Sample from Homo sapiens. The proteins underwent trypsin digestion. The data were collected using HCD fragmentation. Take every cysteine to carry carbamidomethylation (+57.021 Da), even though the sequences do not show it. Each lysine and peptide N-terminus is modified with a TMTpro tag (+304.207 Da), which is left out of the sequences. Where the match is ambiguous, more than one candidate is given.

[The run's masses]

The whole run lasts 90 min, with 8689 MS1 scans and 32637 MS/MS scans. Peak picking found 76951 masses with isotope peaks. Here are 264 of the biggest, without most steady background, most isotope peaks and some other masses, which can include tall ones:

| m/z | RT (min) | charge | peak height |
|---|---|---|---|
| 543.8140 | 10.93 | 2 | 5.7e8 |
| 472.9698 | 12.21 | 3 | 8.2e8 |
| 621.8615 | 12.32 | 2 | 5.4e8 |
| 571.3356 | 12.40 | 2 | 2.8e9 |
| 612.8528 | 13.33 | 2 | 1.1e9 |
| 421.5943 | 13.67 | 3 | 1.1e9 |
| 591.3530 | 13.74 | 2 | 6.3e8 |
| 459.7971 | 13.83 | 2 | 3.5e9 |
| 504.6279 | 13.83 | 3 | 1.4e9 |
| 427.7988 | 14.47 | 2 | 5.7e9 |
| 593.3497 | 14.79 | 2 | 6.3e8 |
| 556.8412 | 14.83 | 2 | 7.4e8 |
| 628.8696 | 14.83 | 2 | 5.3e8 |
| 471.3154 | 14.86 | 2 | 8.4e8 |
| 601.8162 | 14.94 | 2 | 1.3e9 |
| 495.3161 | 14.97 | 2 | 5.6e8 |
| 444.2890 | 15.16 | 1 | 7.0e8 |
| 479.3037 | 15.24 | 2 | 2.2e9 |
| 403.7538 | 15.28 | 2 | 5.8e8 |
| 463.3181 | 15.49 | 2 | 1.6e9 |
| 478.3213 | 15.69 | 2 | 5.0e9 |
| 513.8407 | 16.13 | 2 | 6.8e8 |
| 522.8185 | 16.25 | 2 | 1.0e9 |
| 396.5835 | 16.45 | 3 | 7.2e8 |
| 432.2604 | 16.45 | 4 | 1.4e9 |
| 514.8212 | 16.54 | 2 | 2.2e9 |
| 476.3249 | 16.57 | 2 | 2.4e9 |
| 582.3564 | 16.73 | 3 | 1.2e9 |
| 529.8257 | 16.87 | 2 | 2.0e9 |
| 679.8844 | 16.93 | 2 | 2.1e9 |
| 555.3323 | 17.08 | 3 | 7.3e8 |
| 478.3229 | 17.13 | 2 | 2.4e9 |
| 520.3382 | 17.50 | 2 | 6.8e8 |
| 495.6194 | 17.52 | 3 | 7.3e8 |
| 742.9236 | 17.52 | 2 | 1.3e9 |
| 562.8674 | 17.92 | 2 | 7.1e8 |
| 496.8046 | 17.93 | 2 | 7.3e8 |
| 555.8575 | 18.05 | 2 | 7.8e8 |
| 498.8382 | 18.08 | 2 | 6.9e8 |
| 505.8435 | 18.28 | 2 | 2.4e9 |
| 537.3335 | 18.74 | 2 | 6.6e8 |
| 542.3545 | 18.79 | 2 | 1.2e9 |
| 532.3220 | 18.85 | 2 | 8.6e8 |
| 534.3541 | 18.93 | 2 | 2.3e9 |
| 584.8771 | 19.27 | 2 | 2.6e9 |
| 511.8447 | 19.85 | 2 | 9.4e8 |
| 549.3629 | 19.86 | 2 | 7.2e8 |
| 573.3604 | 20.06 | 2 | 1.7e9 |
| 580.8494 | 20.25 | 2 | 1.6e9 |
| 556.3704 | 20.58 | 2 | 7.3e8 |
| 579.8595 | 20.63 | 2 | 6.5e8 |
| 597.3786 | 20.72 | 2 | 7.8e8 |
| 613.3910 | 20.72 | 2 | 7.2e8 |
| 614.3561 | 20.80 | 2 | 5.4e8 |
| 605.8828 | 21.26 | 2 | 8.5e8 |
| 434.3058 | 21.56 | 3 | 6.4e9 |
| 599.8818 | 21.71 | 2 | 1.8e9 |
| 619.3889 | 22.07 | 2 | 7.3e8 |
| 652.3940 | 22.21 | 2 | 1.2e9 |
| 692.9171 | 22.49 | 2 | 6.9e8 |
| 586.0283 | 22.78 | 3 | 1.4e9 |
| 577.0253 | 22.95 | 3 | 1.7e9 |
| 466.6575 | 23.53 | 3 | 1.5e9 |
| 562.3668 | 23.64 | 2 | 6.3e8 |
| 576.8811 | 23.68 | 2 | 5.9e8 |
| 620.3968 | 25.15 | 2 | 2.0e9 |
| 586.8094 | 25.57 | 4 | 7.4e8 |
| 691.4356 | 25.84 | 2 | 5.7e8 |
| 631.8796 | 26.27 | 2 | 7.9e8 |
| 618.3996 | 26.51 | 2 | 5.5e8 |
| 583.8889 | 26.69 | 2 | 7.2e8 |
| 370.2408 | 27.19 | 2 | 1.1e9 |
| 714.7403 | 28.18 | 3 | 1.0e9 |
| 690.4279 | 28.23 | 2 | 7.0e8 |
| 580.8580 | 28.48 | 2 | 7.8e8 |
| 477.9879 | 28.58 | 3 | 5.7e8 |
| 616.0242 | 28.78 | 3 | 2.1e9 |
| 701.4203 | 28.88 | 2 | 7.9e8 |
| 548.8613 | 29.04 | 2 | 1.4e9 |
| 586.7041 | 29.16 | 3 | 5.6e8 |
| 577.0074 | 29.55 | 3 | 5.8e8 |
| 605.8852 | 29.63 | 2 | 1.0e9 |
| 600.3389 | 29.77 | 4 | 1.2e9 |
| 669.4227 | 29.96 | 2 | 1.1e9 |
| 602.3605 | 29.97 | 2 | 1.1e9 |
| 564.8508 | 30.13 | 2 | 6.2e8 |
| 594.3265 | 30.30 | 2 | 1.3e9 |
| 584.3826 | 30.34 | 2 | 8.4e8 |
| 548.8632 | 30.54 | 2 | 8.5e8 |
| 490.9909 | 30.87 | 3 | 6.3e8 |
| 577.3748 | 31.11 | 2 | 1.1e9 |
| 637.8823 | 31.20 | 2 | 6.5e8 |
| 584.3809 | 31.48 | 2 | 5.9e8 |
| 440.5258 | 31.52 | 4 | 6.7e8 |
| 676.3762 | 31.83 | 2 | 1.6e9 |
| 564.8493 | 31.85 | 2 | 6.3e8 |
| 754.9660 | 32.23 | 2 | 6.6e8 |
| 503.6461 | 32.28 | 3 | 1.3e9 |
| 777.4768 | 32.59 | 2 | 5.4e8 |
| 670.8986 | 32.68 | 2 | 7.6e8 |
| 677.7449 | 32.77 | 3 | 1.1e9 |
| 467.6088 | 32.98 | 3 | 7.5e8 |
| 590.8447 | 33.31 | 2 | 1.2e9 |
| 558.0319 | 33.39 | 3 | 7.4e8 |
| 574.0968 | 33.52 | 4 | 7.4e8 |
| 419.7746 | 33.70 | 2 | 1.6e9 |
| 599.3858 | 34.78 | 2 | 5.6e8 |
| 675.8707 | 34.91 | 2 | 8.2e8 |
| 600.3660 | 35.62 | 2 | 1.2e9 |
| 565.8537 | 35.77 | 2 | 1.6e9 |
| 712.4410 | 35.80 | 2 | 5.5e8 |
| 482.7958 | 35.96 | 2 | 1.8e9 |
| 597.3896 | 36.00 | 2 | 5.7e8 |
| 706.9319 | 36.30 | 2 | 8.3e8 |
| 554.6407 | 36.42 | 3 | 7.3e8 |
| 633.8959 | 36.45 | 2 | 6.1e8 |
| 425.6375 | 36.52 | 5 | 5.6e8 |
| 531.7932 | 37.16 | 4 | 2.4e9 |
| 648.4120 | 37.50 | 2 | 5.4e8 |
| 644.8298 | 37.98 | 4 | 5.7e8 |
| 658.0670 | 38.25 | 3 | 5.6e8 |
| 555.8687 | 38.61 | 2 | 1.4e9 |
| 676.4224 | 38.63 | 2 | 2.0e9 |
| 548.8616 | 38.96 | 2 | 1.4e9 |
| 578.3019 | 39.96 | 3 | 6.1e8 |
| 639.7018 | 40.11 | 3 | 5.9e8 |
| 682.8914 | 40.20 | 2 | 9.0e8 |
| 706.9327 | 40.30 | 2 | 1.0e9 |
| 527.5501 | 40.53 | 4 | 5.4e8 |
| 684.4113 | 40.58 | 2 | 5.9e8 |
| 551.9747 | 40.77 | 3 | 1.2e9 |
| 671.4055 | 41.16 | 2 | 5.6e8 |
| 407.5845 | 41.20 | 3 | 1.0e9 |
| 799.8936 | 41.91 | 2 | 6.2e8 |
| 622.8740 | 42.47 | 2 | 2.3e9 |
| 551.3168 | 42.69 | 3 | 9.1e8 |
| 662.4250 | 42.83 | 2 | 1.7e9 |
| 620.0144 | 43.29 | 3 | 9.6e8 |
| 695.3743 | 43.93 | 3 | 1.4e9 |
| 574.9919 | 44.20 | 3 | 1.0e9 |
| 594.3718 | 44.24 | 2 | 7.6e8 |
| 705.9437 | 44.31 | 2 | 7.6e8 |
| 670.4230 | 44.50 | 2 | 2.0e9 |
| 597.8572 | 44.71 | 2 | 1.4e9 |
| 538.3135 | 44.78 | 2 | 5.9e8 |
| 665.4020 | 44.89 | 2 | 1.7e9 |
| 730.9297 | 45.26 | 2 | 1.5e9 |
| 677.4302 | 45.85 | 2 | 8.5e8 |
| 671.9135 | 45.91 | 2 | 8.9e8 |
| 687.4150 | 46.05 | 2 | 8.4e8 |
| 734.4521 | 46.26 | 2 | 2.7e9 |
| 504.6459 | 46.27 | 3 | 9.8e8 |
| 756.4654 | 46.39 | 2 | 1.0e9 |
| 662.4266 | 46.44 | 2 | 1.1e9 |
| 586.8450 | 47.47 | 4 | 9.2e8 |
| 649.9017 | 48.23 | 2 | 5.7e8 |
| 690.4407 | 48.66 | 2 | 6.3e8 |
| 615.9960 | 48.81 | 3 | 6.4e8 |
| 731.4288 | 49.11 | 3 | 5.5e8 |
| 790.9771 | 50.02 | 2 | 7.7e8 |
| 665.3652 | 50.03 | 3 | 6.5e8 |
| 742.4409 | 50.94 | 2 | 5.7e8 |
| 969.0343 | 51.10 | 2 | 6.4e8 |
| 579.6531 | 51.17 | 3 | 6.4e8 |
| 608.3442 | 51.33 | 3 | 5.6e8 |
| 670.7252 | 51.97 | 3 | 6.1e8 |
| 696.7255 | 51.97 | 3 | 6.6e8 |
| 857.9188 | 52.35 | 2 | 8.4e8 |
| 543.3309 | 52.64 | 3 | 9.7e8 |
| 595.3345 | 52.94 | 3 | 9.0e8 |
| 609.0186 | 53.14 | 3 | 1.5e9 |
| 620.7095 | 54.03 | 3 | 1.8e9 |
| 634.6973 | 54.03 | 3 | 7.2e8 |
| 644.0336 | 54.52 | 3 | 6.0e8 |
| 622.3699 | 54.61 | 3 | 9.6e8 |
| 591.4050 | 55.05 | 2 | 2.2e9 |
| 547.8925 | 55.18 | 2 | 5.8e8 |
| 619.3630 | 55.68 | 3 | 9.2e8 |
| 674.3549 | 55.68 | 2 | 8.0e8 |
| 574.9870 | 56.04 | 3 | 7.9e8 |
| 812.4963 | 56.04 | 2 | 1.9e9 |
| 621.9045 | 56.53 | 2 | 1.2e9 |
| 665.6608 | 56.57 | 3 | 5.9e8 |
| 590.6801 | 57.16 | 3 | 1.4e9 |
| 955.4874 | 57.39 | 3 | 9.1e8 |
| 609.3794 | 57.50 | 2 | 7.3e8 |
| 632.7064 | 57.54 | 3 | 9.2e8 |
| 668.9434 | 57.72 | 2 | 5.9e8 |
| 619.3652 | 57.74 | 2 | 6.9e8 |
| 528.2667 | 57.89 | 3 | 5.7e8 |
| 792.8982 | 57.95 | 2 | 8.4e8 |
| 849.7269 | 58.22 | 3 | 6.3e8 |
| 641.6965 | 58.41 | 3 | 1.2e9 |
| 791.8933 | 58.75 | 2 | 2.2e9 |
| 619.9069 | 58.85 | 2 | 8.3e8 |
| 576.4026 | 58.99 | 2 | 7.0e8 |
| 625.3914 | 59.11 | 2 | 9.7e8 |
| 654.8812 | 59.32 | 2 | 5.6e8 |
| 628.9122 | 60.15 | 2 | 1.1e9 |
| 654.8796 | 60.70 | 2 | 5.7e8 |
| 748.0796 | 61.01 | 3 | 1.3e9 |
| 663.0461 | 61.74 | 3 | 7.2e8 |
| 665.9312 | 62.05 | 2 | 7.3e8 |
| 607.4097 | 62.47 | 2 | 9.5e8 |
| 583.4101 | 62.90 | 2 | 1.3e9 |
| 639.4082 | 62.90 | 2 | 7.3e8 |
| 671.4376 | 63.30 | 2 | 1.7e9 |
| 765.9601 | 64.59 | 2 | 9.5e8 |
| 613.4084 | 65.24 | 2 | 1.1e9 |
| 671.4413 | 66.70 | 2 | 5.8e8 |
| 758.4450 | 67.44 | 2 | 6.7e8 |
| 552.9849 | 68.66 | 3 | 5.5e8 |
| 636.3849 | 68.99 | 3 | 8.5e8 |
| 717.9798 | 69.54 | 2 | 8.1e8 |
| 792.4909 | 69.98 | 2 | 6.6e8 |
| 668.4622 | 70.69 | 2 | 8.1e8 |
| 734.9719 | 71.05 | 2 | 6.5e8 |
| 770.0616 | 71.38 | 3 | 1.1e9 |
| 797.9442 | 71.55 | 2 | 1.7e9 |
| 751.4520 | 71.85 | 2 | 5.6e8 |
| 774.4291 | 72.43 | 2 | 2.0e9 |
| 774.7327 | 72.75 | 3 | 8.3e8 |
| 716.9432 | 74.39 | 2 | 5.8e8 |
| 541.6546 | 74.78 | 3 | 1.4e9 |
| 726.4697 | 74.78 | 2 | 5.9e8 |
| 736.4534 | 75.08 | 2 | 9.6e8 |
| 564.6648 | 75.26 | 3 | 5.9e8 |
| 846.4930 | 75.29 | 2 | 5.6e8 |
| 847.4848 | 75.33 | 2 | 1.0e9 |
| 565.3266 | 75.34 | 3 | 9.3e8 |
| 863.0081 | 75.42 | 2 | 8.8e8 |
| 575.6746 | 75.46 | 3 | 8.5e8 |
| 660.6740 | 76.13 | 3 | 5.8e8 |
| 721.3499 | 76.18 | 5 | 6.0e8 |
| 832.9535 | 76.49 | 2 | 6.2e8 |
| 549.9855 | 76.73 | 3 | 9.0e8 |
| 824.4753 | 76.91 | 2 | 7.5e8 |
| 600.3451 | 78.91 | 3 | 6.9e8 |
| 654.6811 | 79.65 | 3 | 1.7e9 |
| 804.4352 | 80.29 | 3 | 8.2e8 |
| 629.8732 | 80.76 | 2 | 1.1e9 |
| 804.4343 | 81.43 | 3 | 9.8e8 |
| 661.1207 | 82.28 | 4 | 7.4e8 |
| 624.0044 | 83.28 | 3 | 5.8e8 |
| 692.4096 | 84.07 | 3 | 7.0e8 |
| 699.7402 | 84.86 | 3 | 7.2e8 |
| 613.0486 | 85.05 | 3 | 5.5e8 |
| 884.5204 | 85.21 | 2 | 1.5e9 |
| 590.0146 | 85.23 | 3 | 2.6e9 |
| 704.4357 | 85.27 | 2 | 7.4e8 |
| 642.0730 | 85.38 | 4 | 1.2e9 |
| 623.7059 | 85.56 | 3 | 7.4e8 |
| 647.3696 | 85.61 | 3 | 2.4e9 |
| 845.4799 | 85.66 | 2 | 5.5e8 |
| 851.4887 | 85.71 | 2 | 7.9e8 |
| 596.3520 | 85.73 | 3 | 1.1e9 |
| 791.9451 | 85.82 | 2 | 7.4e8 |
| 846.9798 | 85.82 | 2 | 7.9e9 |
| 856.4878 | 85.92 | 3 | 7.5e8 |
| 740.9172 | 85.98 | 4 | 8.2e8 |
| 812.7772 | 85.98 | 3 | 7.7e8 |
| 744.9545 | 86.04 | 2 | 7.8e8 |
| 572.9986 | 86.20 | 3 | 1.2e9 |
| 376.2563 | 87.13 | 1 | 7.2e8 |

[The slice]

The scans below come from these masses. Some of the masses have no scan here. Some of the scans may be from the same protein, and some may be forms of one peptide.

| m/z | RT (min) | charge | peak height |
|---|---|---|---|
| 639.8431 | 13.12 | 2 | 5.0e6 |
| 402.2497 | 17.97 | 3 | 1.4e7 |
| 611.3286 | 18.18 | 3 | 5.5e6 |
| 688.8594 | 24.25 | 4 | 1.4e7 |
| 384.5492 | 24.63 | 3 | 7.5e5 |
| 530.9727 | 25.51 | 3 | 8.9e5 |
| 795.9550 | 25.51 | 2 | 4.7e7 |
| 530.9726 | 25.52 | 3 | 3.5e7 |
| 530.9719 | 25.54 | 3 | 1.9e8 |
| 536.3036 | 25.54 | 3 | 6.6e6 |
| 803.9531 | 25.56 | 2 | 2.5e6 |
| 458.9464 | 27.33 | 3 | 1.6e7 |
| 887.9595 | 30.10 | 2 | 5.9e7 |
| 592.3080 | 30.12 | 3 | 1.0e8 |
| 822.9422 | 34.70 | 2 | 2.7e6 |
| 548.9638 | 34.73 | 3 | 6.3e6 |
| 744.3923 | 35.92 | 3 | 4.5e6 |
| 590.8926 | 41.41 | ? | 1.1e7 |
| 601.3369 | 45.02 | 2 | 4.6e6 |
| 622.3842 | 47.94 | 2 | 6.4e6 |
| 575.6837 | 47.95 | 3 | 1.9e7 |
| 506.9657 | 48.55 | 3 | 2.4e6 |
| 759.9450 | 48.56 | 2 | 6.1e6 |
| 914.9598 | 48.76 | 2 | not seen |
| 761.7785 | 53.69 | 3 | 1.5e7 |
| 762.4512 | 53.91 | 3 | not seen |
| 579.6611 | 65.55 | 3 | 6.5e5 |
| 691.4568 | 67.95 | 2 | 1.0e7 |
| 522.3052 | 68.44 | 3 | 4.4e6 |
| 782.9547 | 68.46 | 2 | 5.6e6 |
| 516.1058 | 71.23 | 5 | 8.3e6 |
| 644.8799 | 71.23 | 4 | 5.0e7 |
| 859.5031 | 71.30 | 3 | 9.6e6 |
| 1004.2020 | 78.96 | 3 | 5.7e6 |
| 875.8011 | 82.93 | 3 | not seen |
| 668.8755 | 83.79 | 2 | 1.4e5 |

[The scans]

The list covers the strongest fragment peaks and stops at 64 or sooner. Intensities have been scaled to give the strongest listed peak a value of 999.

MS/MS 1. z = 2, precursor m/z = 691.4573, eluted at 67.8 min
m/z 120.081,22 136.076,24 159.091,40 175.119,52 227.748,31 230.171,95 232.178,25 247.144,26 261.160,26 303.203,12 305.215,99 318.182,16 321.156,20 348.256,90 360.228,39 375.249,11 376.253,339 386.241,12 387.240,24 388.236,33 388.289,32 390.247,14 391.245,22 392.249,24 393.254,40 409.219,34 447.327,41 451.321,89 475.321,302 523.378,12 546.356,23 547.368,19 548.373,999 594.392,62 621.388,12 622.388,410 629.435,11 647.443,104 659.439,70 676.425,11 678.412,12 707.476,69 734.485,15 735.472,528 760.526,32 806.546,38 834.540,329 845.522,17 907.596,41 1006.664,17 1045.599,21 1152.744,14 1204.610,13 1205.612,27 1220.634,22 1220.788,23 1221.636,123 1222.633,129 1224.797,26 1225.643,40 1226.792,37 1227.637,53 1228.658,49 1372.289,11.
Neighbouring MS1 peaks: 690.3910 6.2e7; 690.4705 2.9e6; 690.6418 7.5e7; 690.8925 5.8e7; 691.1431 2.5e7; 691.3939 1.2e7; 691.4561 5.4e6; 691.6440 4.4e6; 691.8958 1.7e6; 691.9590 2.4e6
Peak identities: y1 +K at 451.321; y2 +P at 548.373; y3 +V at 647.443; y4 +L at 760.526; y5 +F at 907.596; y6 +V at 1006.664; b1 +A at 376.253; b2 +V at 475.321; b3 +F at 622.388; b4 +L at 735.472; b5 +V at 834.540; y3-H2O at 629.435; a1 at 348.256; a2 at 447.327; a3 at 594.392; a4 at 707.476; a5 at 806.546; int(VF) at 247.144; int(FL) at 261.160; int(VFL) at 360.228; F immonium at 120.081; tag ion at 305.215
Best hit: AVFLVPK (prob. 99%)
Source protein: Rab3 GTPase-activating protein non-catalytic subunit (RAB3GAP2, Q9H2M9)

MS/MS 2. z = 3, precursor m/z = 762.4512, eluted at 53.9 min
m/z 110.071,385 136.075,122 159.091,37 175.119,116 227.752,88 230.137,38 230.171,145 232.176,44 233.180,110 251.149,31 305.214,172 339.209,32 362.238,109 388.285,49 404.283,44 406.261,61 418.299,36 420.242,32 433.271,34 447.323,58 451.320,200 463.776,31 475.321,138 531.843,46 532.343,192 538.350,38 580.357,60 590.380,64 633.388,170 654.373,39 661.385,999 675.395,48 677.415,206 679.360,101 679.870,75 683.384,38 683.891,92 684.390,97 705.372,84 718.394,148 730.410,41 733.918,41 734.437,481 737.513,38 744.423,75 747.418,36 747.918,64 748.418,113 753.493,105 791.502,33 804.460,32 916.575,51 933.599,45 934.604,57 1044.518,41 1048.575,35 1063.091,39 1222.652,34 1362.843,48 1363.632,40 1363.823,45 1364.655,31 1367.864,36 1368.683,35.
Peak identities: y1 +K at 451.320; y2 +E at 580.357; y3 +P at 677.415; y3 2+ at 339.209; b1 +K at 737.513; b4 2+ +LPD at 531.843; b7 2+ +GMD at 683.384; b8 2+ +Q at 747.418; tag ion at 305.214; b4 2+ 13C at 532.343; b7 2+ 13C at 683.891; b7 2+ 13C2 at 684.390; b8 2+ 13C at 747.918; b8 2+ 13C2 at 748.418
Best hit: KLPDGMDQLPEK selected as M+2 (prob. 75%) / anything else (prob. 25%)
Source protein: MORC family CW-type zinc finger protein 3 (MORC3, Q14149), if the peptide is right

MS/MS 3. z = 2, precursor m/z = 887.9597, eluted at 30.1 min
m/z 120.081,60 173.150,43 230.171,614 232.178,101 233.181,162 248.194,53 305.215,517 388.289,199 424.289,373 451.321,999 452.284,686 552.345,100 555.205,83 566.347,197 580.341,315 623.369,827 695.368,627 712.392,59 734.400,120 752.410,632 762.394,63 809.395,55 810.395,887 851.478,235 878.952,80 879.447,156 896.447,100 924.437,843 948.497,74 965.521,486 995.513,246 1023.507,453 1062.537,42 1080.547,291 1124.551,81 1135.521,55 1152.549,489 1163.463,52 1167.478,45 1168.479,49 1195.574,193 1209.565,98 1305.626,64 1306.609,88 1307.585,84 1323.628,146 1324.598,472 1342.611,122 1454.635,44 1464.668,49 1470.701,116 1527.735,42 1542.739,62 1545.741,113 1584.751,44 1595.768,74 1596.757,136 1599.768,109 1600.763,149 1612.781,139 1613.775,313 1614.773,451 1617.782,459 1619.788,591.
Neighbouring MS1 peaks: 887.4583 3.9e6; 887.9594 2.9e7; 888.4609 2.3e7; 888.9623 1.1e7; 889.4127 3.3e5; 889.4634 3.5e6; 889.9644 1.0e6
Peak identities: y1 +K at 451.321; y2 +D at 566.347; y3 +G at 623.369; y4 +E at 752.410; y5 +V at 851.478; y6 +N at 965.521; y7 +D at 1080.547; y8 +D at 1195.574; y9 +Q at 1323.628; b1 +F at 452.284; b2 +Q at 580.341; b3 +D at 695.368; b4 +D at 810.395; b5 +N at 924.437; b6 +V at 1023.507; b7 +E at 1152.549; b8 +G at 1209.565; b9 +D at 1324.598; y4-H2O at 734.400; y6-NH3 at 948.497; y7-H2O at 1062.537; y9-H2O at 1305.626; b7-NH3 at 1135.521; a1 at 424.289; a2 at 552.345; a5 at 896.447; a6 at 995.513; a7 at 1124.551; prec-H2O 2+ at 878.952; prec-NH3 2+ at 879.447; F immonium at 120.081; tag ion at 305.215
Best hit: FQDDNVEGDK (prob. 99%)
Source protein: Nuclear pore complex protein Nup205 (NUP205, Q92621)

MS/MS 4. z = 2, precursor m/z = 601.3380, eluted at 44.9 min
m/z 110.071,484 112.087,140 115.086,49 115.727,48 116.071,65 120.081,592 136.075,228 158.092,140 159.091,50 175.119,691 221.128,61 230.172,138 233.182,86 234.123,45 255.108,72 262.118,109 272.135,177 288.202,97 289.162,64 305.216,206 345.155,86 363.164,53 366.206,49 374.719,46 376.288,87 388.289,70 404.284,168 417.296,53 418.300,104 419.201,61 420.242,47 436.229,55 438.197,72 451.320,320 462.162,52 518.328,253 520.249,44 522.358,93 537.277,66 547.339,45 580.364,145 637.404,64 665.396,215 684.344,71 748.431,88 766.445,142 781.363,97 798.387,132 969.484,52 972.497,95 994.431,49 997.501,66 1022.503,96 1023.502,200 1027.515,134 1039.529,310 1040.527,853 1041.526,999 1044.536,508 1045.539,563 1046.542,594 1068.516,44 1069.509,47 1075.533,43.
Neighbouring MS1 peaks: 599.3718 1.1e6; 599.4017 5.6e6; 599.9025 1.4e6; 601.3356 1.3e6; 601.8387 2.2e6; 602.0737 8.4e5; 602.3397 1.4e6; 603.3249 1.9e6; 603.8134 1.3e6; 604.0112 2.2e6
Peak identities: y1 +R at 175.119; y2 +N at 289.162; y3 +F at 436.229; y4 +T at 537.277; y5 +F at 684.344; y6 +N at 798.387; b1 +V at 404.284; b2 +N at 518.328; b3 +F at 665.396; b4 +T at 766.445; y1-NH3 at 158.092; y2-NH3 at 272.135; y3-NH3 at 419.201; y4-NH3 at 520.249; y6-NH3 at 781.363; b4-H2O at 748.431; a1 at 376.288; a3 at 637.404; int(NFT-H2O) at 345.155; int(NFT) at 363.164; R-NH3 immonium at 112.087; F immonium at 120.081; tag ion at 305.216
Best hit: VNFTFNR (prob. 99%)
Source protein: Helicase MOV-10 (MOV10, Q9HCE1)

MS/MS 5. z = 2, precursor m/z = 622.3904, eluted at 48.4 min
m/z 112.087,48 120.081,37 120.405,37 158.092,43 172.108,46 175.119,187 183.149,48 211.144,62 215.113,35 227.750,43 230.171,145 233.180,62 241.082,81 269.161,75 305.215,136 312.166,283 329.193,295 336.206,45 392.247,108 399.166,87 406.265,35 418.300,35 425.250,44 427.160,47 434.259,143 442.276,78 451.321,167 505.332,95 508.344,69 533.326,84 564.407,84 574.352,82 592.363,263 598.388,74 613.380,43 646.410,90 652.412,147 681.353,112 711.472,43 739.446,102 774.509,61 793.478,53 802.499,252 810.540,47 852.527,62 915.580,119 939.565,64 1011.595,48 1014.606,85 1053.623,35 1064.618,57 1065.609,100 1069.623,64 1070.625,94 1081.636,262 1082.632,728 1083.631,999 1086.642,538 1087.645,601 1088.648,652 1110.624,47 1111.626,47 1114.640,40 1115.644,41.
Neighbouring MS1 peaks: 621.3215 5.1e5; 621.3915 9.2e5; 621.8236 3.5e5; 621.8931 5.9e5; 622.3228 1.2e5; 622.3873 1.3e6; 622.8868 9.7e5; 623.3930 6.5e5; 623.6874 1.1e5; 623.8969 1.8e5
Peak identities: y1 +R at 175.119; y3 +PG at 329.193; y4 +L at 442.276; y6 +PI at 652.412; y7 +S at 739.446; y8 +L at 852.527; b1 +S at 392.247; b2 +L at 505.332; b3 +S at 592.363; b5 +PI at 802.499; b6 +L at 915.580; y1-NH3 at 158.092; y2-NH3 at 215.113; y3-NH3 at 312.166; y4-NH3 at 425.250; b3-H2O at 574.352; prec-H2O 2+ at 613.380; R-NH3 immonium at 112.087; tag ion at 305.215
Best hit: SLSPILPGR (prob. 99%)
Source protein: Rho guanine nucleotide exchange factor 18 (ARHGEF18, Q6ZSZ5)

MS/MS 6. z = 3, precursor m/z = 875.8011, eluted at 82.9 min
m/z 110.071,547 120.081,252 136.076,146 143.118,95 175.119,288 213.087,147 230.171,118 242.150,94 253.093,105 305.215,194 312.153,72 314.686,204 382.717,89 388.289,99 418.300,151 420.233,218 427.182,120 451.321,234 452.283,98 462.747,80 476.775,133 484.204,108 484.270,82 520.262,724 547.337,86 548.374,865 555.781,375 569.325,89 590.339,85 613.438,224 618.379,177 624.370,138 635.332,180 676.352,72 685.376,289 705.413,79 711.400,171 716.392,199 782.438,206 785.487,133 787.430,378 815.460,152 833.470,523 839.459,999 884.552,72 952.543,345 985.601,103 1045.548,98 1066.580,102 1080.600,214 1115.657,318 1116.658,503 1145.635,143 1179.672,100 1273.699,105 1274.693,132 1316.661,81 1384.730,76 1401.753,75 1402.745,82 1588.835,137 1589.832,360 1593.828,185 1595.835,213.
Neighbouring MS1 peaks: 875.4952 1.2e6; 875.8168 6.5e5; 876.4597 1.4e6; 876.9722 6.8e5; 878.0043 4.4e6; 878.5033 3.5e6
Peak identities: y1 +R at 175.119; y5 at 613.438; y7 +GD at 785.487; y8 +V at 884.552; y9 +T at 985.601; y10 +C at 1145.635; y11 +Q at 1273.699; y12 +Q at 1401.753; b2 +TY at 569.325; b3 +F at 716.392; b4 +A at 787.430; b5 2+ +H at 462.747; b6 2+ +D at 520.262; b7 2+ +A at 555.781; b9 2+ +LQ at 676.352; y12-NH3 at 1384.730; H immonium at 110.071; F immonium at 120.081; Y immonium at 136.076; tag ion at 305.215; y11 13C at 1274.693; y12 13C at 1402.745
Best hit: TYFAHDALQQCTVGDIVLLR selected as M+1 (prob. 99%)
Source protein: Small ribosomal subunit protein uS17m (MRPS17, Q9Y2R5)

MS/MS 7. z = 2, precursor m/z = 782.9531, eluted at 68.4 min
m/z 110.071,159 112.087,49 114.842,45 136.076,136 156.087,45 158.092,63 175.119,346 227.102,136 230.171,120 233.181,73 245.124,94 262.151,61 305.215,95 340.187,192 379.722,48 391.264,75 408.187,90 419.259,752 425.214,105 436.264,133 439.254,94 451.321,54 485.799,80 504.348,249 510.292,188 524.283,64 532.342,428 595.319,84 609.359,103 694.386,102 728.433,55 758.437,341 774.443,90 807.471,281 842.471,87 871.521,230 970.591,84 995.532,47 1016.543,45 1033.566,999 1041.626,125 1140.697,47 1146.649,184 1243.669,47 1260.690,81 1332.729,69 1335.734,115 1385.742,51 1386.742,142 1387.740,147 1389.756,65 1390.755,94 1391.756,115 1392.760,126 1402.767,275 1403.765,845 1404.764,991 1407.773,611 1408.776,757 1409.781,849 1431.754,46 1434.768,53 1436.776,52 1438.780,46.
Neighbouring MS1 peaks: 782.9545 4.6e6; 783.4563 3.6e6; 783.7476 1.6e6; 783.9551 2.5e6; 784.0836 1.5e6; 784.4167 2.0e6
Peak identities: y1 +R at 175.119; y2 +S at 262.151; y3 +Y at 425.214; y4 +V at 524.283; y5 +A at 595.319; y6 +V at 694.386; y7 +I at 807.471; y9 +PE at 1033.566; y10 +I at 1146.649; b1 +N at 419.259; b2 +I at 532.342; b4 +PE at 758.437; b5 +I at 871.521; b6 +V at 970.591; b7 +A at 1041.626; b8 +V at 1140.697; y1-NH3 at 158.092; y2-NH3 at 245.124; y3-NH3 at 408.187; y9-NH3 at 1016.543; a1 at 391.264; a2 at 504.348; prec-NH3 2+ at 774.443; int(PE) at 227.102; int(IPE) at 340.187; int(PEIV) at 439.254; int(PEIVA) at 510.292; int(PEIVAV) at 609.359; R-NH3 immonium at 112.087; Y immonium at 136.076; tag ion at 305.215
Best hit: NIPEIVAVYSR (prob. 99%)
Source protein: Uncharacterized protein CXorf38 (CXorf38, Q8TB03)

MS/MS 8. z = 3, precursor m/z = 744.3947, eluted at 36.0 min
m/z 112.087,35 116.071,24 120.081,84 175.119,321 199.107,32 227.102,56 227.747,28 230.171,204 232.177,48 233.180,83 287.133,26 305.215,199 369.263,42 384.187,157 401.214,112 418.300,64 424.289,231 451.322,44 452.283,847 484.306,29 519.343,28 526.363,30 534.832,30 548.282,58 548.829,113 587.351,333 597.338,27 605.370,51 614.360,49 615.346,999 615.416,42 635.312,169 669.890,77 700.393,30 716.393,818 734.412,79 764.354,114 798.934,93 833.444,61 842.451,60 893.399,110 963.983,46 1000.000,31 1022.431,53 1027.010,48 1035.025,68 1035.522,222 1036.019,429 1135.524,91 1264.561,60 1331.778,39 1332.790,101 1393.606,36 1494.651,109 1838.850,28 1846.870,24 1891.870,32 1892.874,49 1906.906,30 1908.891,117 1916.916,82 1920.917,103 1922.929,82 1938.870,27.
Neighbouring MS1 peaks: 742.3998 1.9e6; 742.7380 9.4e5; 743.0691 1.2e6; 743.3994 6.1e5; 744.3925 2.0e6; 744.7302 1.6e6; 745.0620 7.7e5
Peak identities: y1 +R at 175.119; y3 +PE at 401.214; y4 +F at 548.282; y5 +S at 635.312; y6 +E at 764.354; y7 +E at 893.399; y8 +E at 1022.431; y9 +L at 1135.524; y10 +E at 1264.561; y11 +E at 1393.606; y12 +T at 1494.651; b1 2+ +K at 369.263; b3 2+ +TE at 484.306; b4 2+ +E at 548.829; b5 2+ +L at 605.370; b6 2+ +E at 669.890; b7 2+ +E at 734.412; b8 2+ +E at 798.934; b9 2+ +S at 842.451; y2-NH3 at 287.133; y3-NH3 at 384.187; b9-H2O 2+ at 833.444; R-NH3 immonium at 112.087; F immonium at 120.081; tag ion at 305.215
Best hit: KTEELEEESFPER (prob. 99%)
Source protein: Thyroid hormone receptor-associated protein 3 (THRAP3, Q9Y2W1)

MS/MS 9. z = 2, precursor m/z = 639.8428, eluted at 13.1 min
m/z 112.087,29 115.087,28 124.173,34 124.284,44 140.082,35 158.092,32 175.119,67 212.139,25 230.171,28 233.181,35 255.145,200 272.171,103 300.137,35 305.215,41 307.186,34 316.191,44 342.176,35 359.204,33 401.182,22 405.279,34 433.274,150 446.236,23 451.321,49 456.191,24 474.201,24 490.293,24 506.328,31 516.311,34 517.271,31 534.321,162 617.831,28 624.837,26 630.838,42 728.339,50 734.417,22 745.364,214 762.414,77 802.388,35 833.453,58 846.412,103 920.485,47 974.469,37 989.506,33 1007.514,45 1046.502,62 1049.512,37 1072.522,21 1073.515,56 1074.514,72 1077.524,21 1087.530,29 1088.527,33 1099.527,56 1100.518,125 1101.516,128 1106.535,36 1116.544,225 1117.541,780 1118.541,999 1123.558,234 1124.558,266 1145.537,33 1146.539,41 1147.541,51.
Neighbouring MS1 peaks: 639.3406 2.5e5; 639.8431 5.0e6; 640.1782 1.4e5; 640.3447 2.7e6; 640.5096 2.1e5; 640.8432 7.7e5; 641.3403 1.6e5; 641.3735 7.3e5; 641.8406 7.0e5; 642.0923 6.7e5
Peak identities: y1 +R at 175.119; y2 +P at 272.171; y3 +S at 359.204; y4 +S at 446.236; y5 +A at 517.271; y7 +PM at 745.364; y8 +T at 846.412; b1 +Q at 433.274; b2 +T at 534.321; b4 +PM at 762.414; b5 +A at 833.453; b6 +S at 920.485; b7 +S at 1007.514; y1-NH3 at 158.092; y2-NH3 at 255.145; y3-NH3 at 342.176; y7-NH3 at 728.339; b2-H2O at 516.311; b7-H2O at 989.506; b8-NH3 at 1087.530; a1 at 405.279; a2 at 506.328; a4 at 734.417; prec-H2O 2+ at 630.838; int(PMA) at 300.137; int(TPMA) at 401.182; int(PMASS) at 474.201; R-NH3 immonium at 112.087; tag ion at 305.215; b8-NH3 13C at 1088.527
Best hit: QTPMASSPR (prob. 99%)
Source protein: Heterochromatin protein 1-binding protein 3 (HP1BP3, Q5SSJ5)

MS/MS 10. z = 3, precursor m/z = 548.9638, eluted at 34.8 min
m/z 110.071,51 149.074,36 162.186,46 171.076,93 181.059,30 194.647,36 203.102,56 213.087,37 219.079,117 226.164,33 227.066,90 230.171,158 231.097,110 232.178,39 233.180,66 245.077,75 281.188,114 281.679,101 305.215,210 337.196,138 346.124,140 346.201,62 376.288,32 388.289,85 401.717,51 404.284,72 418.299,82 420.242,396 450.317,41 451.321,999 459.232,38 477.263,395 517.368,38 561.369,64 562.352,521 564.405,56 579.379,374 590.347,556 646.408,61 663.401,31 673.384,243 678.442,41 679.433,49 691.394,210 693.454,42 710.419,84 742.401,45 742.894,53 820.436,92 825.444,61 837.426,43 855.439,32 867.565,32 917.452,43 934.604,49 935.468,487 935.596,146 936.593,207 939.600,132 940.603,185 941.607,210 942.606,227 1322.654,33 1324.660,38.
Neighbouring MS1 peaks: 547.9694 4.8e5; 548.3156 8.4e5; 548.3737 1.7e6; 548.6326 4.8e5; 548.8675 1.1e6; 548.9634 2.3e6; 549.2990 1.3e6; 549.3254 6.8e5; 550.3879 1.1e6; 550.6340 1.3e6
Peak identities: y1 +K at 451.321; y1 2+ at 226.164; y2 +Q at 579.379; y3 +M at 710.419; y4 +D at 825.444; b1 +N[Deamidated] at 420.242; b2 +G at 477.263; b3 +L at 590.347; b4 +T at 691.394; b5 +E at 820.436; b6 +D at 935.468; y2-H2O at 561.369; y2-NH3 2+ at 281.679; b4-H2O at 673.384; b6-H2O at 917.452; a3 at 562.352; a4 at 663.401; int(TE-CO) at 203.102; int(TE-H2O) at 213.087; int(ED-H2O) at 227.066; int(TE) at 231.097; int(ED) at 245.077; int(TED) at 346.124; tag ion at 305.215
Best hit: N[Deamidated]GLTEDMQK (prob. 99%)
Source protein: Uncharacterized protein CXorf38 (CXorf38, Q8TB03)

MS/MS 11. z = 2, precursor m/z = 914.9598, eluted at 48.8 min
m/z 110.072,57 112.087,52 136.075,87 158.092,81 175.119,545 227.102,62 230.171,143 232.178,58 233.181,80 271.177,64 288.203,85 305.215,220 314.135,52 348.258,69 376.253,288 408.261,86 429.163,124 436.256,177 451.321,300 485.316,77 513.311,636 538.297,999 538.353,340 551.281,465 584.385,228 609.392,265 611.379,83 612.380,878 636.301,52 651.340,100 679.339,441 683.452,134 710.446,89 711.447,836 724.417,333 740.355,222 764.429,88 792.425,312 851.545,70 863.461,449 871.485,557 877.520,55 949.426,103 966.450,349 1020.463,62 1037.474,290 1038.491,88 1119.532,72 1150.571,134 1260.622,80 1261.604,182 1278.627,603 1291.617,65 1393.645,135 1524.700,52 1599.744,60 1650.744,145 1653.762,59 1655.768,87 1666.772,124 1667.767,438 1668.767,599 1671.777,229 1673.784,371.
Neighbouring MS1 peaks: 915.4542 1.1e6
Peak identities: y1 +R at 175.119; y2 +L at 288.203; y4 +YS at 538.297; y6 +SD at 740.355; y8 +PE at 966.450; y10 +IA at 1150.571; y11 +Q at 1278.627; y12 +D at 1393.645; b1 +M at 436.256; b2 +D at 551.281; b3 +Q at 679.339; b4 +I at 792.425; b5 +A at 863.461; b9 at 1291.617; y1-NH3 at 158.092; y2-NH3 at 271.177; y5-NH3 at 636.301; y8-NH3 at 949.426; y9-NH3 at 1020.463; y11-H2O at 1260.622; y11-NH3 at 1261.604; a1 at 408.261; a3 at 651.340; a4 at 764.429; int(PE) at 227.102; int(PES) at 314.135; int(PESD) at 429.163; R-NH3 immonium at 112.087; Y immonium at 136.075; tag ion at 305.215
Best hit: MDQIAPESDYSLR (prob. 99%)
Source protein: MORC family CW-type zinc finger protein 3 (MORC3, Q14149)

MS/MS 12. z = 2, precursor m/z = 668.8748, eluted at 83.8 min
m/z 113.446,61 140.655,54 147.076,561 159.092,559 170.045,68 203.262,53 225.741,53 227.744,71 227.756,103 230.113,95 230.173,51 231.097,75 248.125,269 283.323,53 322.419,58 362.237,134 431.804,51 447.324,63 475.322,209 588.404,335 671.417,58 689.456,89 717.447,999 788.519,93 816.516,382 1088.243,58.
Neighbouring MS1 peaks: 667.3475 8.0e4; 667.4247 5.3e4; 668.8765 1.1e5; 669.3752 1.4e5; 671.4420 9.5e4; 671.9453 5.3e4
Peak identities: y1 +Q at 147.076; y2 +T at 248.125; b1 +G at 362.237; b2 +I at 475.322; b3 +L at 588.404; b4 +E at 717.447; b5 +V at 816.516; y2-H2O at 230.113; y2-NH3 at 231.097; a2 at 447.324; a4 at 689.456; a5 at 788.519; W immonium at 159.092
Best hit: GILEVWSTQ (prob. 99%)
Source protein: Rab3 GTPase-activating protein non-catalytic subunit (RAB3GAP2, Q9H2M9)

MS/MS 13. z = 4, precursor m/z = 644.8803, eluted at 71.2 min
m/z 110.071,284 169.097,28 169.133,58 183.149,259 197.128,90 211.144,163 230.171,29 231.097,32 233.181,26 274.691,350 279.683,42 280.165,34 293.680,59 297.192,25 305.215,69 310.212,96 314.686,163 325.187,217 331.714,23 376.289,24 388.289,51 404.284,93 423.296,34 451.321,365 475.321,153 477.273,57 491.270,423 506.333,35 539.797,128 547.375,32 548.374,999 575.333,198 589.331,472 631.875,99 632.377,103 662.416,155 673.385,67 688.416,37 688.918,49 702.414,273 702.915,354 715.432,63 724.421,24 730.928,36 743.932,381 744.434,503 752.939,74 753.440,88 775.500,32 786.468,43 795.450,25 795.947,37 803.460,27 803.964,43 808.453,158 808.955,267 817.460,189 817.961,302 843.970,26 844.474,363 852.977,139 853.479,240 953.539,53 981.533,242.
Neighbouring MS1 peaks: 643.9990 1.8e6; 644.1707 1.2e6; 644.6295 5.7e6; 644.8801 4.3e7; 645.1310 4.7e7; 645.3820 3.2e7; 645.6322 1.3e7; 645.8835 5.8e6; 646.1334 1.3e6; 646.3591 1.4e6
Peak identities: y1 +K at 451.321; y2 +P at 548.374; y2 2+ at 274.691; y3 +N at 662.416; y3 2+ at 331.714; y4 +L at 775.500; b1 +V at 404.284; b2 +A at 475.321; b8 2+ at 589.331; b10 2+ +LL at 702.414; b11 2+ +T at 752.939; b12 2+ +E at 817.460; b13 2+ +A at 852.977; b11-H2O 2+ at 743.932; b12-H2O 2+ at 808.453; b13-H2O 2+ at 843.970; a1 at 376.289; int(AP) at 169.097; int(PI-CO) at 183.149; int(PI) at 211.144; int(TE) at 231.097; int(PLN) at 325.187; H immonium at 110.071; tag ion at 305.215; b10 2+ 13C at 702.915; b11-H2O 2+ 13C at 744.434; b11 2+ 13C at 753.440; b12-H2O 2+ 13C at 808.955; b12 2+ 13C at 817.961; b13 2+ 13C at 853.479
Best hit: VAPEEHPILLTEAPLNPK (prob. 99%)
Source protein: POTE ankyrin domain family member E (POTEE, Q6S8J3) (or a close relative)

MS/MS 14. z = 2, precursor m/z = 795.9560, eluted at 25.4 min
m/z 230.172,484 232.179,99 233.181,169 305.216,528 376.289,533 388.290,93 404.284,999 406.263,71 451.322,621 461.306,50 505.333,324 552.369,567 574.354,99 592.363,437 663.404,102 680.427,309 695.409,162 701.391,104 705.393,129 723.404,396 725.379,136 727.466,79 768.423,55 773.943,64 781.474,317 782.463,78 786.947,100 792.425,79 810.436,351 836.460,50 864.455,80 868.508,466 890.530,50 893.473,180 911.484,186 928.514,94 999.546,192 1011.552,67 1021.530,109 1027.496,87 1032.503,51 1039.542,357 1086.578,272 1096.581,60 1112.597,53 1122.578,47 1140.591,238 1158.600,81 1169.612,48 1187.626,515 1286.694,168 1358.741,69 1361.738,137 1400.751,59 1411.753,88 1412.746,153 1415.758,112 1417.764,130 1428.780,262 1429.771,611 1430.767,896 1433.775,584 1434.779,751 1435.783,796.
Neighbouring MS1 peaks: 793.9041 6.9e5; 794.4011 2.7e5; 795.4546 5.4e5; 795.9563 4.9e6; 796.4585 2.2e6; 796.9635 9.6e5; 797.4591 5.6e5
Peak identities: y1 +K at 451.322; y2 +T at 552.369; y3 +Q at 680.427; y4 +T at 781.474; y5 +S at 868.508; y6 +M at 999.546; y7 +S at 1086.578; y8 +T at 1187.626; b1 +V at 404.284; b2 +T at 505.333; b3 +S at 592.363; b4 +M at 723.404; b5 +S at 810.436; b6 +T at 911.484; b7 +Q at 1039.542; b8 +T at 1140.591; y3-NH3 at 663.404; y8-H2O at 1169.612; b3-H2O at 574.354; b4-H2O at 705.393; b5-H2O at 792.425; b6-H2O at 893.473; b7-H2O at 1021.530; b8-H2O at 1122.578; a1 at 376.289; a4 at 695.409; a7 at 1011.552; a8 at 1112.597; prec-H2O 2+ at 786.947; tag ion at 305.216
Best hit: VTSMSTQTK (prob. 99%)
Source protein: Charged multivesicular body protein 2b (CHMP2B, Q9UQN3)

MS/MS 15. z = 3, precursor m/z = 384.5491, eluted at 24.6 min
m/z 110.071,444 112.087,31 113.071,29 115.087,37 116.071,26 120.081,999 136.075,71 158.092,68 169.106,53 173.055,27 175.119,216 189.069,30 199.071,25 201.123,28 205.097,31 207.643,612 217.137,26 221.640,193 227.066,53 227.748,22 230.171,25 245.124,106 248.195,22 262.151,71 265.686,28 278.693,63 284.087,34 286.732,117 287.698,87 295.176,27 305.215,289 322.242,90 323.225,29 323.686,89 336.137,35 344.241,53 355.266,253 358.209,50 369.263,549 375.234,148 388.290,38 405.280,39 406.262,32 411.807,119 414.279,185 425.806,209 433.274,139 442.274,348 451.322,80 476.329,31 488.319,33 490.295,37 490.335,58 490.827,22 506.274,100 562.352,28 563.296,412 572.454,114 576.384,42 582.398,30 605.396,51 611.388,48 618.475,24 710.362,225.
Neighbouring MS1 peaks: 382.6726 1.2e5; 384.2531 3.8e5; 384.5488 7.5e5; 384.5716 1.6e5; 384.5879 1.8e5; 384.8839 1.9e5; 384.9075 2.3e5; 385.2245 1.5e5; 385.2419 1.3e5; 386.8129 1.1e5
Peak identities: y1 +R at 175.119; y2 +S at 262.151; y3 +L at 375.234; y4 +M at 506.274; y5 +G at 563.296; y6 +F at 710.362; b1 +H at 442.274; b1 2+ at 221.640; b2 2+ +F at 295.176; b3 2+ +G at 323.686; y1-NH3 at 158.092; y2-NH3 at 245.124; y3-NH3 at 358.209; a1 at 414.279; int(GM) at 189.069; int(LS) at 201.123; int(FG) at 205.097; int(FGM) at 336.137; H immonium at 110.071; R-NH3 immonium at 112.087; F immonium at 120.081; tag ion at 305.215
Best hit: HFGMLSR (prob. 99%)
Source protein: Hsp90 co-chaperone Cdc37-like 1 (CDC37L1, Q7L3B6)

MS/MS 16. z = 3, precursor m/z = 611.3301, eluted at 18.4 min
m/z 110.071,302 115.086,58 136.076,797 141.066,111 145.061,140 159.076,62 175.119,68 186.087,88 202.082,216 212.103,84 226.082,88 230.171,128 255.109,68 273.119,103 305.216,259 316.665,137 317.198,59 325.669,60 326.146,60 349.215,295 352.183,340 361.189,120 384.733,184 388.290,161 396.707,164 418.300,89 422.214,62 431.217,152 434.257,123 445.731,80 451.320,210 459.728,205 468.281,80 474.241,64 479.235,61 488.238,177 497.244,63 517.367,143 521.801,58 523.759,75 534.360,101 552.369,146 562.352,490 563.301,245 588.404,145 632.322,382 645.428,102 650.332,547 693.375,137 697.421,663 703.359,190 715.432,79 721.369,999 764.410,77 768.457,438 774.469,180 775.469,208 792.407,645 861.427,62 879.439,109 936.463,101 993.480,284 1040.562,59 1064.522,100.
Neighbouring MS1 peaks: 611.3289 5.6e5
Peak identities: no assignments
Best hit: no confident match

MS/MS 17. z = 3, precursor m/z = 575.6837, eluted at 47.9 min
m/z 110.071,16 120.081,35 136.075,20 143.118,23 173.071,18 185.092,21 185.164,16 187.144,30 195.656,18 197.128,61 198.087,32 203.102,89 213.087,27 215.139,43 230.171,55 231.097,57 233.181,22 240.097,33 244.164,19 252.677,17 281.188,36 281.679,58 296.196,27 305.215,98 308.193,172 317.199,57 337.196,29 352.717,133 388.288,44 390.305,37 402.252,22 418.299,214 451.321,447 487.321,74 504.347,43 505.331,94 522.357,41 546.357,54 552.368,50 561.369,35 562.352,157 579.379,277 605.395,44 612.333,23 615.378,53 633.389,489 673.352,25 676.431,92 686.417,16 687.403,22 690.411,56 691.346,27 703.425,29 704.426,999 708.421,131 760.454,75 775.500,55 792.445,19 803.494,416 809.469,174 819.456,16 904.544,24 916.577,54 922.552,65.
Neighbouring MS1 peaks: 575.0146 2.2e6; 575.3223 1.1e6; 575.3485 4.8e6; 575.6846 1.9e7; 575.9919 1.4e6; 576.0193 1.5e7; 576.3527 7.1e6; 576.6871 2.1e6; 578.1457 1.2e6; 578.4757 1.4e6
Peak identities: y1 +K at 451.321; y2 +Q at 579.379; y3 +E at 708.421; y4 +T at 809.469; y5 +L at 922.552; b1 +L at 418.299; b2 +S at 505.331; b3 +Q at 633.389; b4 +A at 704.426; b5 +V at 803.494; b6 +L at 916.577; y2-H2O at 561.369; y2-NH3 at 562.352; y2-NH3 2+ at 281.679; y3-H2O at 690.411; y4-NH3 at 792.445; y5-H2O at 904.544; b2-H2O at 487.321; b3-H2O at 615.378; b4-H2O at 686.417; b4-NH3 at 687.403; a1 at 390.305; a3 at 605.395; a4 at 676.431; a5 at 775.500; int(LT-CO) at 187.144; int(LT-H2O) at 197.128; int(TE-CO) at 203.102; int(TE-H2O) at 213.087; int(LT) at 215.139; int(TE) at 231.097; tag ion at 305.215
Best hit: LSQAVLTEQK (prob. 99%)
Source protein: Nuclear pore complex protein Nup205 (NUP205, Q92621)

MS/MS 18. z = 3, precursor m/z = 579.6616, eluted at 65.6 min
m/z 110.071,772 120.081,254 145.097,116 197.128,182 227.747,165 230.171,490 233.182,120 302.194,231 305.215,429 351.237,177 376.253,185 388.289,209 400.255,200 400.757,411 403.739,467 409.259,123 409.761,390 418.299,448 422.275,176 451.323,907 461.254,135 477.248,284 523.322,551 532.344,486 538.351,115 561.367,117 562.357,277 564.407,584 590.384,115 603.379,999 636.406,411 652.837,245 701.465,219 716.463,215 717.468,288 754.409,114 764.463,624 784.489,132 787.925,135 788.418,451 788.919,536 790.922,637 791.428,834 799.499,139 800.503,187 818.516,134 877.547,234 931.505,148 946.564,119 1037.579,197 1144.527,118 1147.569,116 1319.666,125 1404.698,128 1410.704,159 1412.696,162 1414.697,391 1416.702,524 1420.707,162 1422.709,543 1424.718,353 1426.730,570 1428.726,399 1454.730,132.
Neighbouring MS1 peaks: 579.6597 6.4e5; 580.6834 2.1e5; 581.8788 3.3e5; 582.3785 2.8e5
Peak identities: y1 +K at 451.323; y2 +S at 538.351; y4 +VF at 784.489; y5 2+ +D[Cation:Na] at 461.254; y9 at 1319.666; b1 +L at 418.299; b3 +TA at 590.384; F immonium at 120.081; tag ion at 305.215
Best hit: LTAPEDVFSK with a sodium ion in place of a proton (+21.982 Da); the site is not settled (prob. 40%) / anything else (prob. 60%)
Source protein: Nuclear pore complex protein Nup205 (NUP205, Q92621), if the peptide is right

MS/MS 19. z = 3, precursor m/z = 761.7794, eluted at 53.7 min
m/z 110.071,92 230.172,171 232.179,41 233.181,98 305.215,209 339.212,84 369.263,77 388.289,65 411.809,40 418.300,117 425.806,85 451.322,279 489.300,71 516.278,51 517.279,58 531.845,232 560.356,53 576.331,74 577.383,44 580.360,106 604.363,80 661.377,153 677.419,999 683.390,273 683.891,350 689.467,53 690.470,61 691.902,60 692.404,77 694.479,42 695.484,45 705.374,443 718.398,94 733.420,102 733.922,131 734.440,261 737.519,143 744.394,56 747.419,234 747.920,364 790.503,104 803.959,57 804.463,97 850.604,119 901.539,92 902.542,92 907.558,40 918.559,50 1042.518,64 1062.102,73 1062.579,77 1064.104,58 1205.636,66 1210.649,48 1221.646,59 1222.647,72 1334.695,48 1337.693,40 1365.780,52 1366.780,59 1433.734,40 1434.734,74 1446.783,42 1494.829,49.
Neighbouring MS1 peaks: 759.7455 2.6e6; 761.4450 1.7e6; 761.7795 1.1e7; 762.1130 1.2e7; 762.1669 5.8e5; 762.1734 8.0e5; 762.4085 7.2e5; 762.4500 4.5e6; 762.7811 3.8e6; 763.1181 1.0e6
Peak identities: y1 +K at 451.322; y2 +E at 580.360; y3 +P at 677.419; y3 2+ at 339.212; y4 +L at 790.503; y5 +Q at 918.559; y8 +GMD at 1221.646; y10 +PD at 1433.734; y11 3+ +L at 516.278; b1 +K at 737.519; b1 2+ at 369.263; b2 +L at 850.604; b2 2+ at 425.806; b4 2+ +PD at 531.845; b5 2+ +G at 560.356; b7 +MD at 1365.780; b7 2+ at 683.390; b8 2+ +Q at 747.419; b9 2+ +L at 803.959; y5-NH3 at 901.539; tag ion at 305.215; b7 2+ 13C at 683.891; b8 2+ 13C at 747.920; b9 2+ 13C at 804.463; y5-NH3 13C at 902.542; y8 13C at 1222.647; b7 13C at 1366.780
Best hit: KLPDGMDQLPEK (prob. 99%)
Source protein: MORC family CW-type zinc finger protein 3 (MORC3, Q14149)

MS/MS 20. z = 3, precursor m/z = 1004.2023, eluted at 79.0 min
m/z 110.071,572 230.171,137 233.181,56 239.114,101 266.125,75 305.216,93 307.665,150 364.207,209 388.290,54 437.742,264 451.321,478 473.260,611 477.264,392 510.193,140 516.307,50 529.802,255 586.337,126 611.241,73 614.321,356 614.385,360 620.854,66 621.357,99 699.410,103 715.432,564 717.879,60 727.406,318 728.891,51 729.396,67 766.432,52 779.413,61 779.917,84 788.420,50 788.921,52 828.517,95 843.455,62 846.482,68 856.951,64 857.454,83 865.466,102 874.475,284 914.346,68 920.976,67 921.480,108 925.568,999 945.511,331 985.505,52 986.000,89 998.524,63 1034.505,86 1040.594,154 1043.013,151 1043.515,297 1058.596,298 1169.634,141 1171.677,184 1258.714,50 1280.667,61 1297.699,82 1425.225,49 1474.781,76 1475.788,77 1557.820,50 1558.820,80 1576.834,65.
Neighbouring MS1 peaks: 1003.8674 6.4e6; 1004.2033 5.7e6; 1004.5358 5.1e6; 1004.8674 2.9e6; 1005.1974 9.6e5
Peak identities: y1 +K at 451.321; y2 +Y at 614.385; y3 +T at 715.432; y4 +I at 828.517; y5 +P at 925.568; y6 +D at 1040.594; y7 +E at 1169.634; y8 +Q at 1297.699; y9 2+ +H at 717.879; b2 +GD at 477.264; b3 +H at 614.321; b3 2+ at 307.665; b4 +L at 727.406; b4 2+ at 364.207; b5 +F at 874.475; b5 2+ at 437.742; b6 +A at 945.511; b6 2+ at 473.260; b7 +L at 1058.596; b7 2+ at 529.802; b8 +L at 1171.677; b9 +S at 1258.714; b11 +SE at 1474.781; b12 2+ +T at 788.420; b13 2+ +H at 856.951; b14 2+ +Q at 920.976; b15 2+ +E at 985.505; b16 2+ +D at 1043.013; y8-NH3 at 1280.667; b9-H2O 2+ at 620.854; b11-H2O 2+ at 728.891; b12-H2O at 1557.820; b12-H2O 2+ at 779.413; b16-NH3 2+ at 1034.505; a4 at 699.410; a5 at 846.482; int(TH) at 239.114; int(HQ) at 266.125; int(HQED) at 510.193; H immonium at 110.071; tag ion at 305.216; b9-H2O 2+ 13C at 621.357; b11-H2O 2+ 13C at 729.396; b12-H2O 2+ 13C at 779.917; b12 2+ 13C at 788.921; b13 2+ 13C at 857.454; b14 2+ 13C at 921.480; b15 2+ 13C at 986.000; b16 2+ 13C at 1043.515; b11 13C at 1475.788; b12-H2O 13C at 1558.820
Best hit: GDHLFALLSSETHQEDPITYK selected as M+1 (prob. 90%)
Source protein: Helicase MOV-10 (MOV10, Q9HCE1)

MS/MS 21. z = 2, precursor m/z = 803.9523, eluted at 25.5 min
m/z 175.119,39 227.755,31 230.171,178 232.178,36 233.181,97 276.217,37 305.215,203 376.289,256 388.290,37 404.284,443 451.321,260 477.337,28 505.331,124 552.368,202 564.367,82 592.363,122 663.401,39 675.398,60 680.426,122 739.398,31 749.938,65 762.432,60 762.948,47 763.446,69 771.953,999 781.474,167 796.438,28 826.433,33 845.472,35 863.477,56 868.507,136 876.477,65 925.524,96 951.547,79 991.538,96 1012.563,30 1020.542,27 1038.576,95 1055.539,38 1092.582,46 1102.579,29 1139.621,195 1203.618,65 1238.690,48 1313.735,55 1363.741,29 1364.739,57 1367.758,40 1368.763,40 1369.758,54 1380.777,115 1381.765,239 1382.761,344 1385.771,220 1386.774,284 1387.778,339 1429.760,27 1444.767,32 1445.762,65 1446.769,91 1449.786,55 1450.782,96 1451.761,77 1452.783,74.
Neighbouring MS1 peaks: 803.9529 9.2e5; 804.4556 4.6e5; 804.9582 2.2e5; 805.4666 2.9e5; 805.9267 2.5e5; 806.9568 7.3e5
Compared with scan 14, this peptide measures about 15.99 Da heavier. Recurring here: that scan's b1, b2, b3, y1, y2, y3, y4 and y5. Shifted by that mass: that scan's b4 to 739.398, b5 to 826.433, b7 to 1055.539, y7 to 1102.579, y8 to 1203.618.
Peak identities: y1 +K at 451.321; y2 +T at 552.368; y3 +Q at 680.426; y4 +T at 781.474; y5 +S at 868.507; y7 +SM[Oxidation] at 1102.579; y8 +T at 1203.618; b1 +V at 404.284; b2 +T at 505.331; b3 +S at 592.363; b4 +M[Oxidation] at 739.398; b5 +S at 826.433; b7 +TQ at 1055.539; y3-NH3 at 663.401; y6-CH4SO at 951.547; y7-CH4SO at 1038.576; y8-CH4SO at 1139.621; b4-CH4SO at 675.398; b5-CH4SO at 762.432; b6-CH4SO at 863.477; b7-CH4SO at 991.538; b8-CH4SO at 1092.582; a1 at 376.289; a2 at 477.337; a3 at 564.367; prec-CH4SO 2+ at 771.953; tag ion at 305.215
Best hit: VTSM[Oxidation]STQTK (prob. 99%)
Source protein: Charged multivesicular body protein 2b (CHMP2B, Q9UQN3)

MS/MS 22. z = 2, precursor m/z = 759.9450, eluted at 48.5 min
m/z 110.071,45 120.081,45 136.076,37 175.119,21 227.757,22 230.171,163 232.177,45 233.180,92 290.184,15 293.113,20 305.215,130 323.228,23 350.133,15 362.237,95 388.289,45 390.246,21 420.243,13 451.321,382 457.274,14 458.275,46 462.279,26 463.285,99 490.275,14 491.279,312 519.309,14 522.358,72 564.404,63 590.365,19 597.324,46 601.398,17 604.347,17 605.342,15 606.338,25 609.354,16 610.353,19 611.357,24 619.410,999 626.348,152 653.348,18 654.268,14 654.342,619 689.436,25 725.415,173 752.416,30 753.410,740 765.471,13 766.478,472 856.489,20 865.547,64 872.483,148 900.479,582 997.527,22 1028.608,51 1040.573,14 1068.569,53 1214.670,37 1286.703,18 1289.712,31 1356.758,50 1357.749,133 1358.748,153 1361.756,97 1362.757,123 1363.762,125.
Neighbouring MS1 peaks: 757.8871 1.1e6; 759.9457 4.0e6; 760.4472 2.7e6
Peak identities: y1 +K at 451.321; y2 +A at 522.358; y3 +P at 619.410; y4 +F at 766.478; y5 +V at 865.547; y6 +Y at 1028.608; b1 +G at 362.237; b2 +E at 491.279; b3 +Y at 654.342; b4 +V at 753.410; b5 +F at 900.479; b6 +P at 997.527; b7 +A at 1068.569; y3-H2O at 601.398; a2 at 463.285; a3 at 626.348; a4 at 725.415; a5 at 872.483; a7 at 1040.573; int(EY) at 293.113; F immonium at 120.081; Y immonium at 136.076; tag ion at 305.215
Best hit: GEYVFPAK (prob. 99%)
Source protein: Helicase MOV-10 (MOV10, Q9HCE1)

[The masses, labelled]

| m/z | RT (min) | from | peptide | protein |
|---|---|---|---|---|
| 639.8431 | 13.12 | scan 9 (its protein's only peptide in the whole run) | QTPMASSPR | HP1BP3 (rests on one peptide) |
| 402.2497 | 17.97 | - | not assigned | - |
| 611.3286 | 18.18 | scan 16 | not assigned | - |
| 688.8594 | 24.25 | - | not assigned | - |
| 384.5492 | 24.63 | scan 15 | HFGMLSR | CDC37L1 |
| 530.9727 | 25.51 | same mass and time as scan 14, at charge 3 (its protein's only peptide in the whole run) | VTSMSTQTK | CHMP2B (rests on one peptide) |
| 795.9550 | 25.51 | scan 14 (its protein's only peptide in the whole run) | VTSMSTQTK | CHMP2B (rests on one peptide) |
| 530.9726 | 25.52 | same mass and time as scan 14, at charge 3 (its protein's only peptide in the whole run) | VTSMSTQTK | CHMP2B (rests on one peptide) |
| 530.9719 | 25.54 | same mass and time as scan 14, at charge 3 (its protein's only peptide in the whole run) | VTSMSTQTK | CHMP2B (rests on one peptide) |
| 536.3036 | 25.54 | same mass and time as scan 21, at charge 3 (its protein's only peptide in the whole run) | VTSM[Oxidation]STQTK | CHMP2B (rests on one peptide) |
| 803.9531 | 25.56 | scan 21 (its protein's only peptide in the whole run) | VTSM[Oxidation]STQTK | CHMP2B (rests on one peptide) |
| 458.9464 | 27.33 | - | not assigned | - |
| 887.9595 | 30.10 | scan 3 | FQDDNVEGDK | NUP205 |
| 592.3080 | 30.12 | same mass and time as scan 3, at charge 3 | FQDDNVEGDK | NUP205 |
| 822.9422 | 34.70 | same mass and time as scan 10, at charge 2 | N[Deamidated]GLTEDMQK | CXorf38 |
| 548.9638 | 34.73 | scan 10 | N[Deamidated]GLTEDMQK | CXorf38 |
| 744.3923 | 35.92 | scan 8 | KTEELEEESFPER | THRAP3 |
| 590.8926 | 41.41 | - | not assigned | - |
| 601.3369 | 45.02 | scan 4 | VNFTFNR | MOV10 |
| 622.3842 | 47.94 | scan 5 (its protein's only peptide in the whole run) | SLSPILPGR | ARHGEF18 (rests on one peptide) |
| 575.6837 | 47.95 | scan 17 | LSQAVLTEQK | NUP205 |
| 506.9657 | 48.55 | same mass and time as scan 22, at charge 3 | GEYVFPAK | MOV10 |
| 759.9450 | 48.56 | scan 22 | GEYVFPAK | MOV10 |
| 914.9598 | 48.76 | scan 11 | MDQIAPESDYSLR | MORC3 |
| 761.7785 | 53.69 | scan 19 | KLPDGMDQLPEK | MORC3 |
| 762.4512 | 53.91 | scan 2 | KLPDGMDQLPEK selected as M+2 (uncertain) | MORC3, if the peptide is right |
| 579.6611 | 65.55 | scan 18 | LTAPEDVFSK and a sodium ion in place of a proton (+21.982 Da), position not fixed by the fragments (only a guess) | NUP205, if the peptide is right |
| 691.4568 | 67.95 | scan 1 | AVFLVPK | RAB3GAP2 |
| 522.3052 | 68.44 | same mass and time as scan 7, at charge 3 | NIPEIVAVYSR | CXorf38 |
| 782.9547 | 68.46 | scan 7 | NIPEIVAVYSR | CXorf38 |
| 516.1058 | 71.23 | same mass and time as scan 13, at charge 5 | VAPEEHPILLTEAPLNPK | POTEE (or a close relative) |
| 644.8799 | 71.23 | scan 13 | VAPEEHPILLTEAPLNPK | POTEE (or a close relative) |
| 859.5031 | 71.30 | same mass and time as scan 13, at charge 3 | VAPEEHPILLTEAPLNPK | POTEE (or a close relative) |
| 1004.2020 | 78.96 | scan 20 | GDHLFALLSSETHQEDPITYK selected as M+1 | MOV10 |
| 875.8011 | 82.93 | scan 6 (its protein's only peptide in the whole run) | TYFAHDALQQCTVGDIVLLR selected as M+1 | MRPS17 (rests on one peptide) |
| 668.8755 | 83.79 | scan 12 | GILEVWSTQ | RAB3GAP2 |

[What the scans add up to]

- Scans 1 and 12: 2 peptides of Rab3 GTPase-activating protein non-catalytic subunit (RAB3GAP2, Q9H2M9). These scans cover residues 97-103 and 473-481 of its 1393 residues.
- Scans 3 and 17: 2 peptides of Nuclear pore complex protein Nup205 (NUP205, Q92621). These scans cover residues 1346-1355 and 1733-1742 of its 2012 residues. Scan 18 may belong here too.
- Scans 4, 20 and 22: 3 peptides of Helicase MOV-10 (MOV10, Q9HCE1). These scans cover residues 394-414, 445-451 and 603-610 of its 1003 residues.
- Scans 7 and 10: 2 peptides of Uncharacterized protein CXorf38 (CXorf38, Q8TB03). These scans cover residues 194-204 and 287-295 of its 319 residues.
- Scans 11 and 19: 2 peptides of MORC family CW-type zinc finger protein 3 (MORC3, Q14149). These scans cover residues 240-252 and 421-432 of its 939 residues. Scan 2 may belong here too.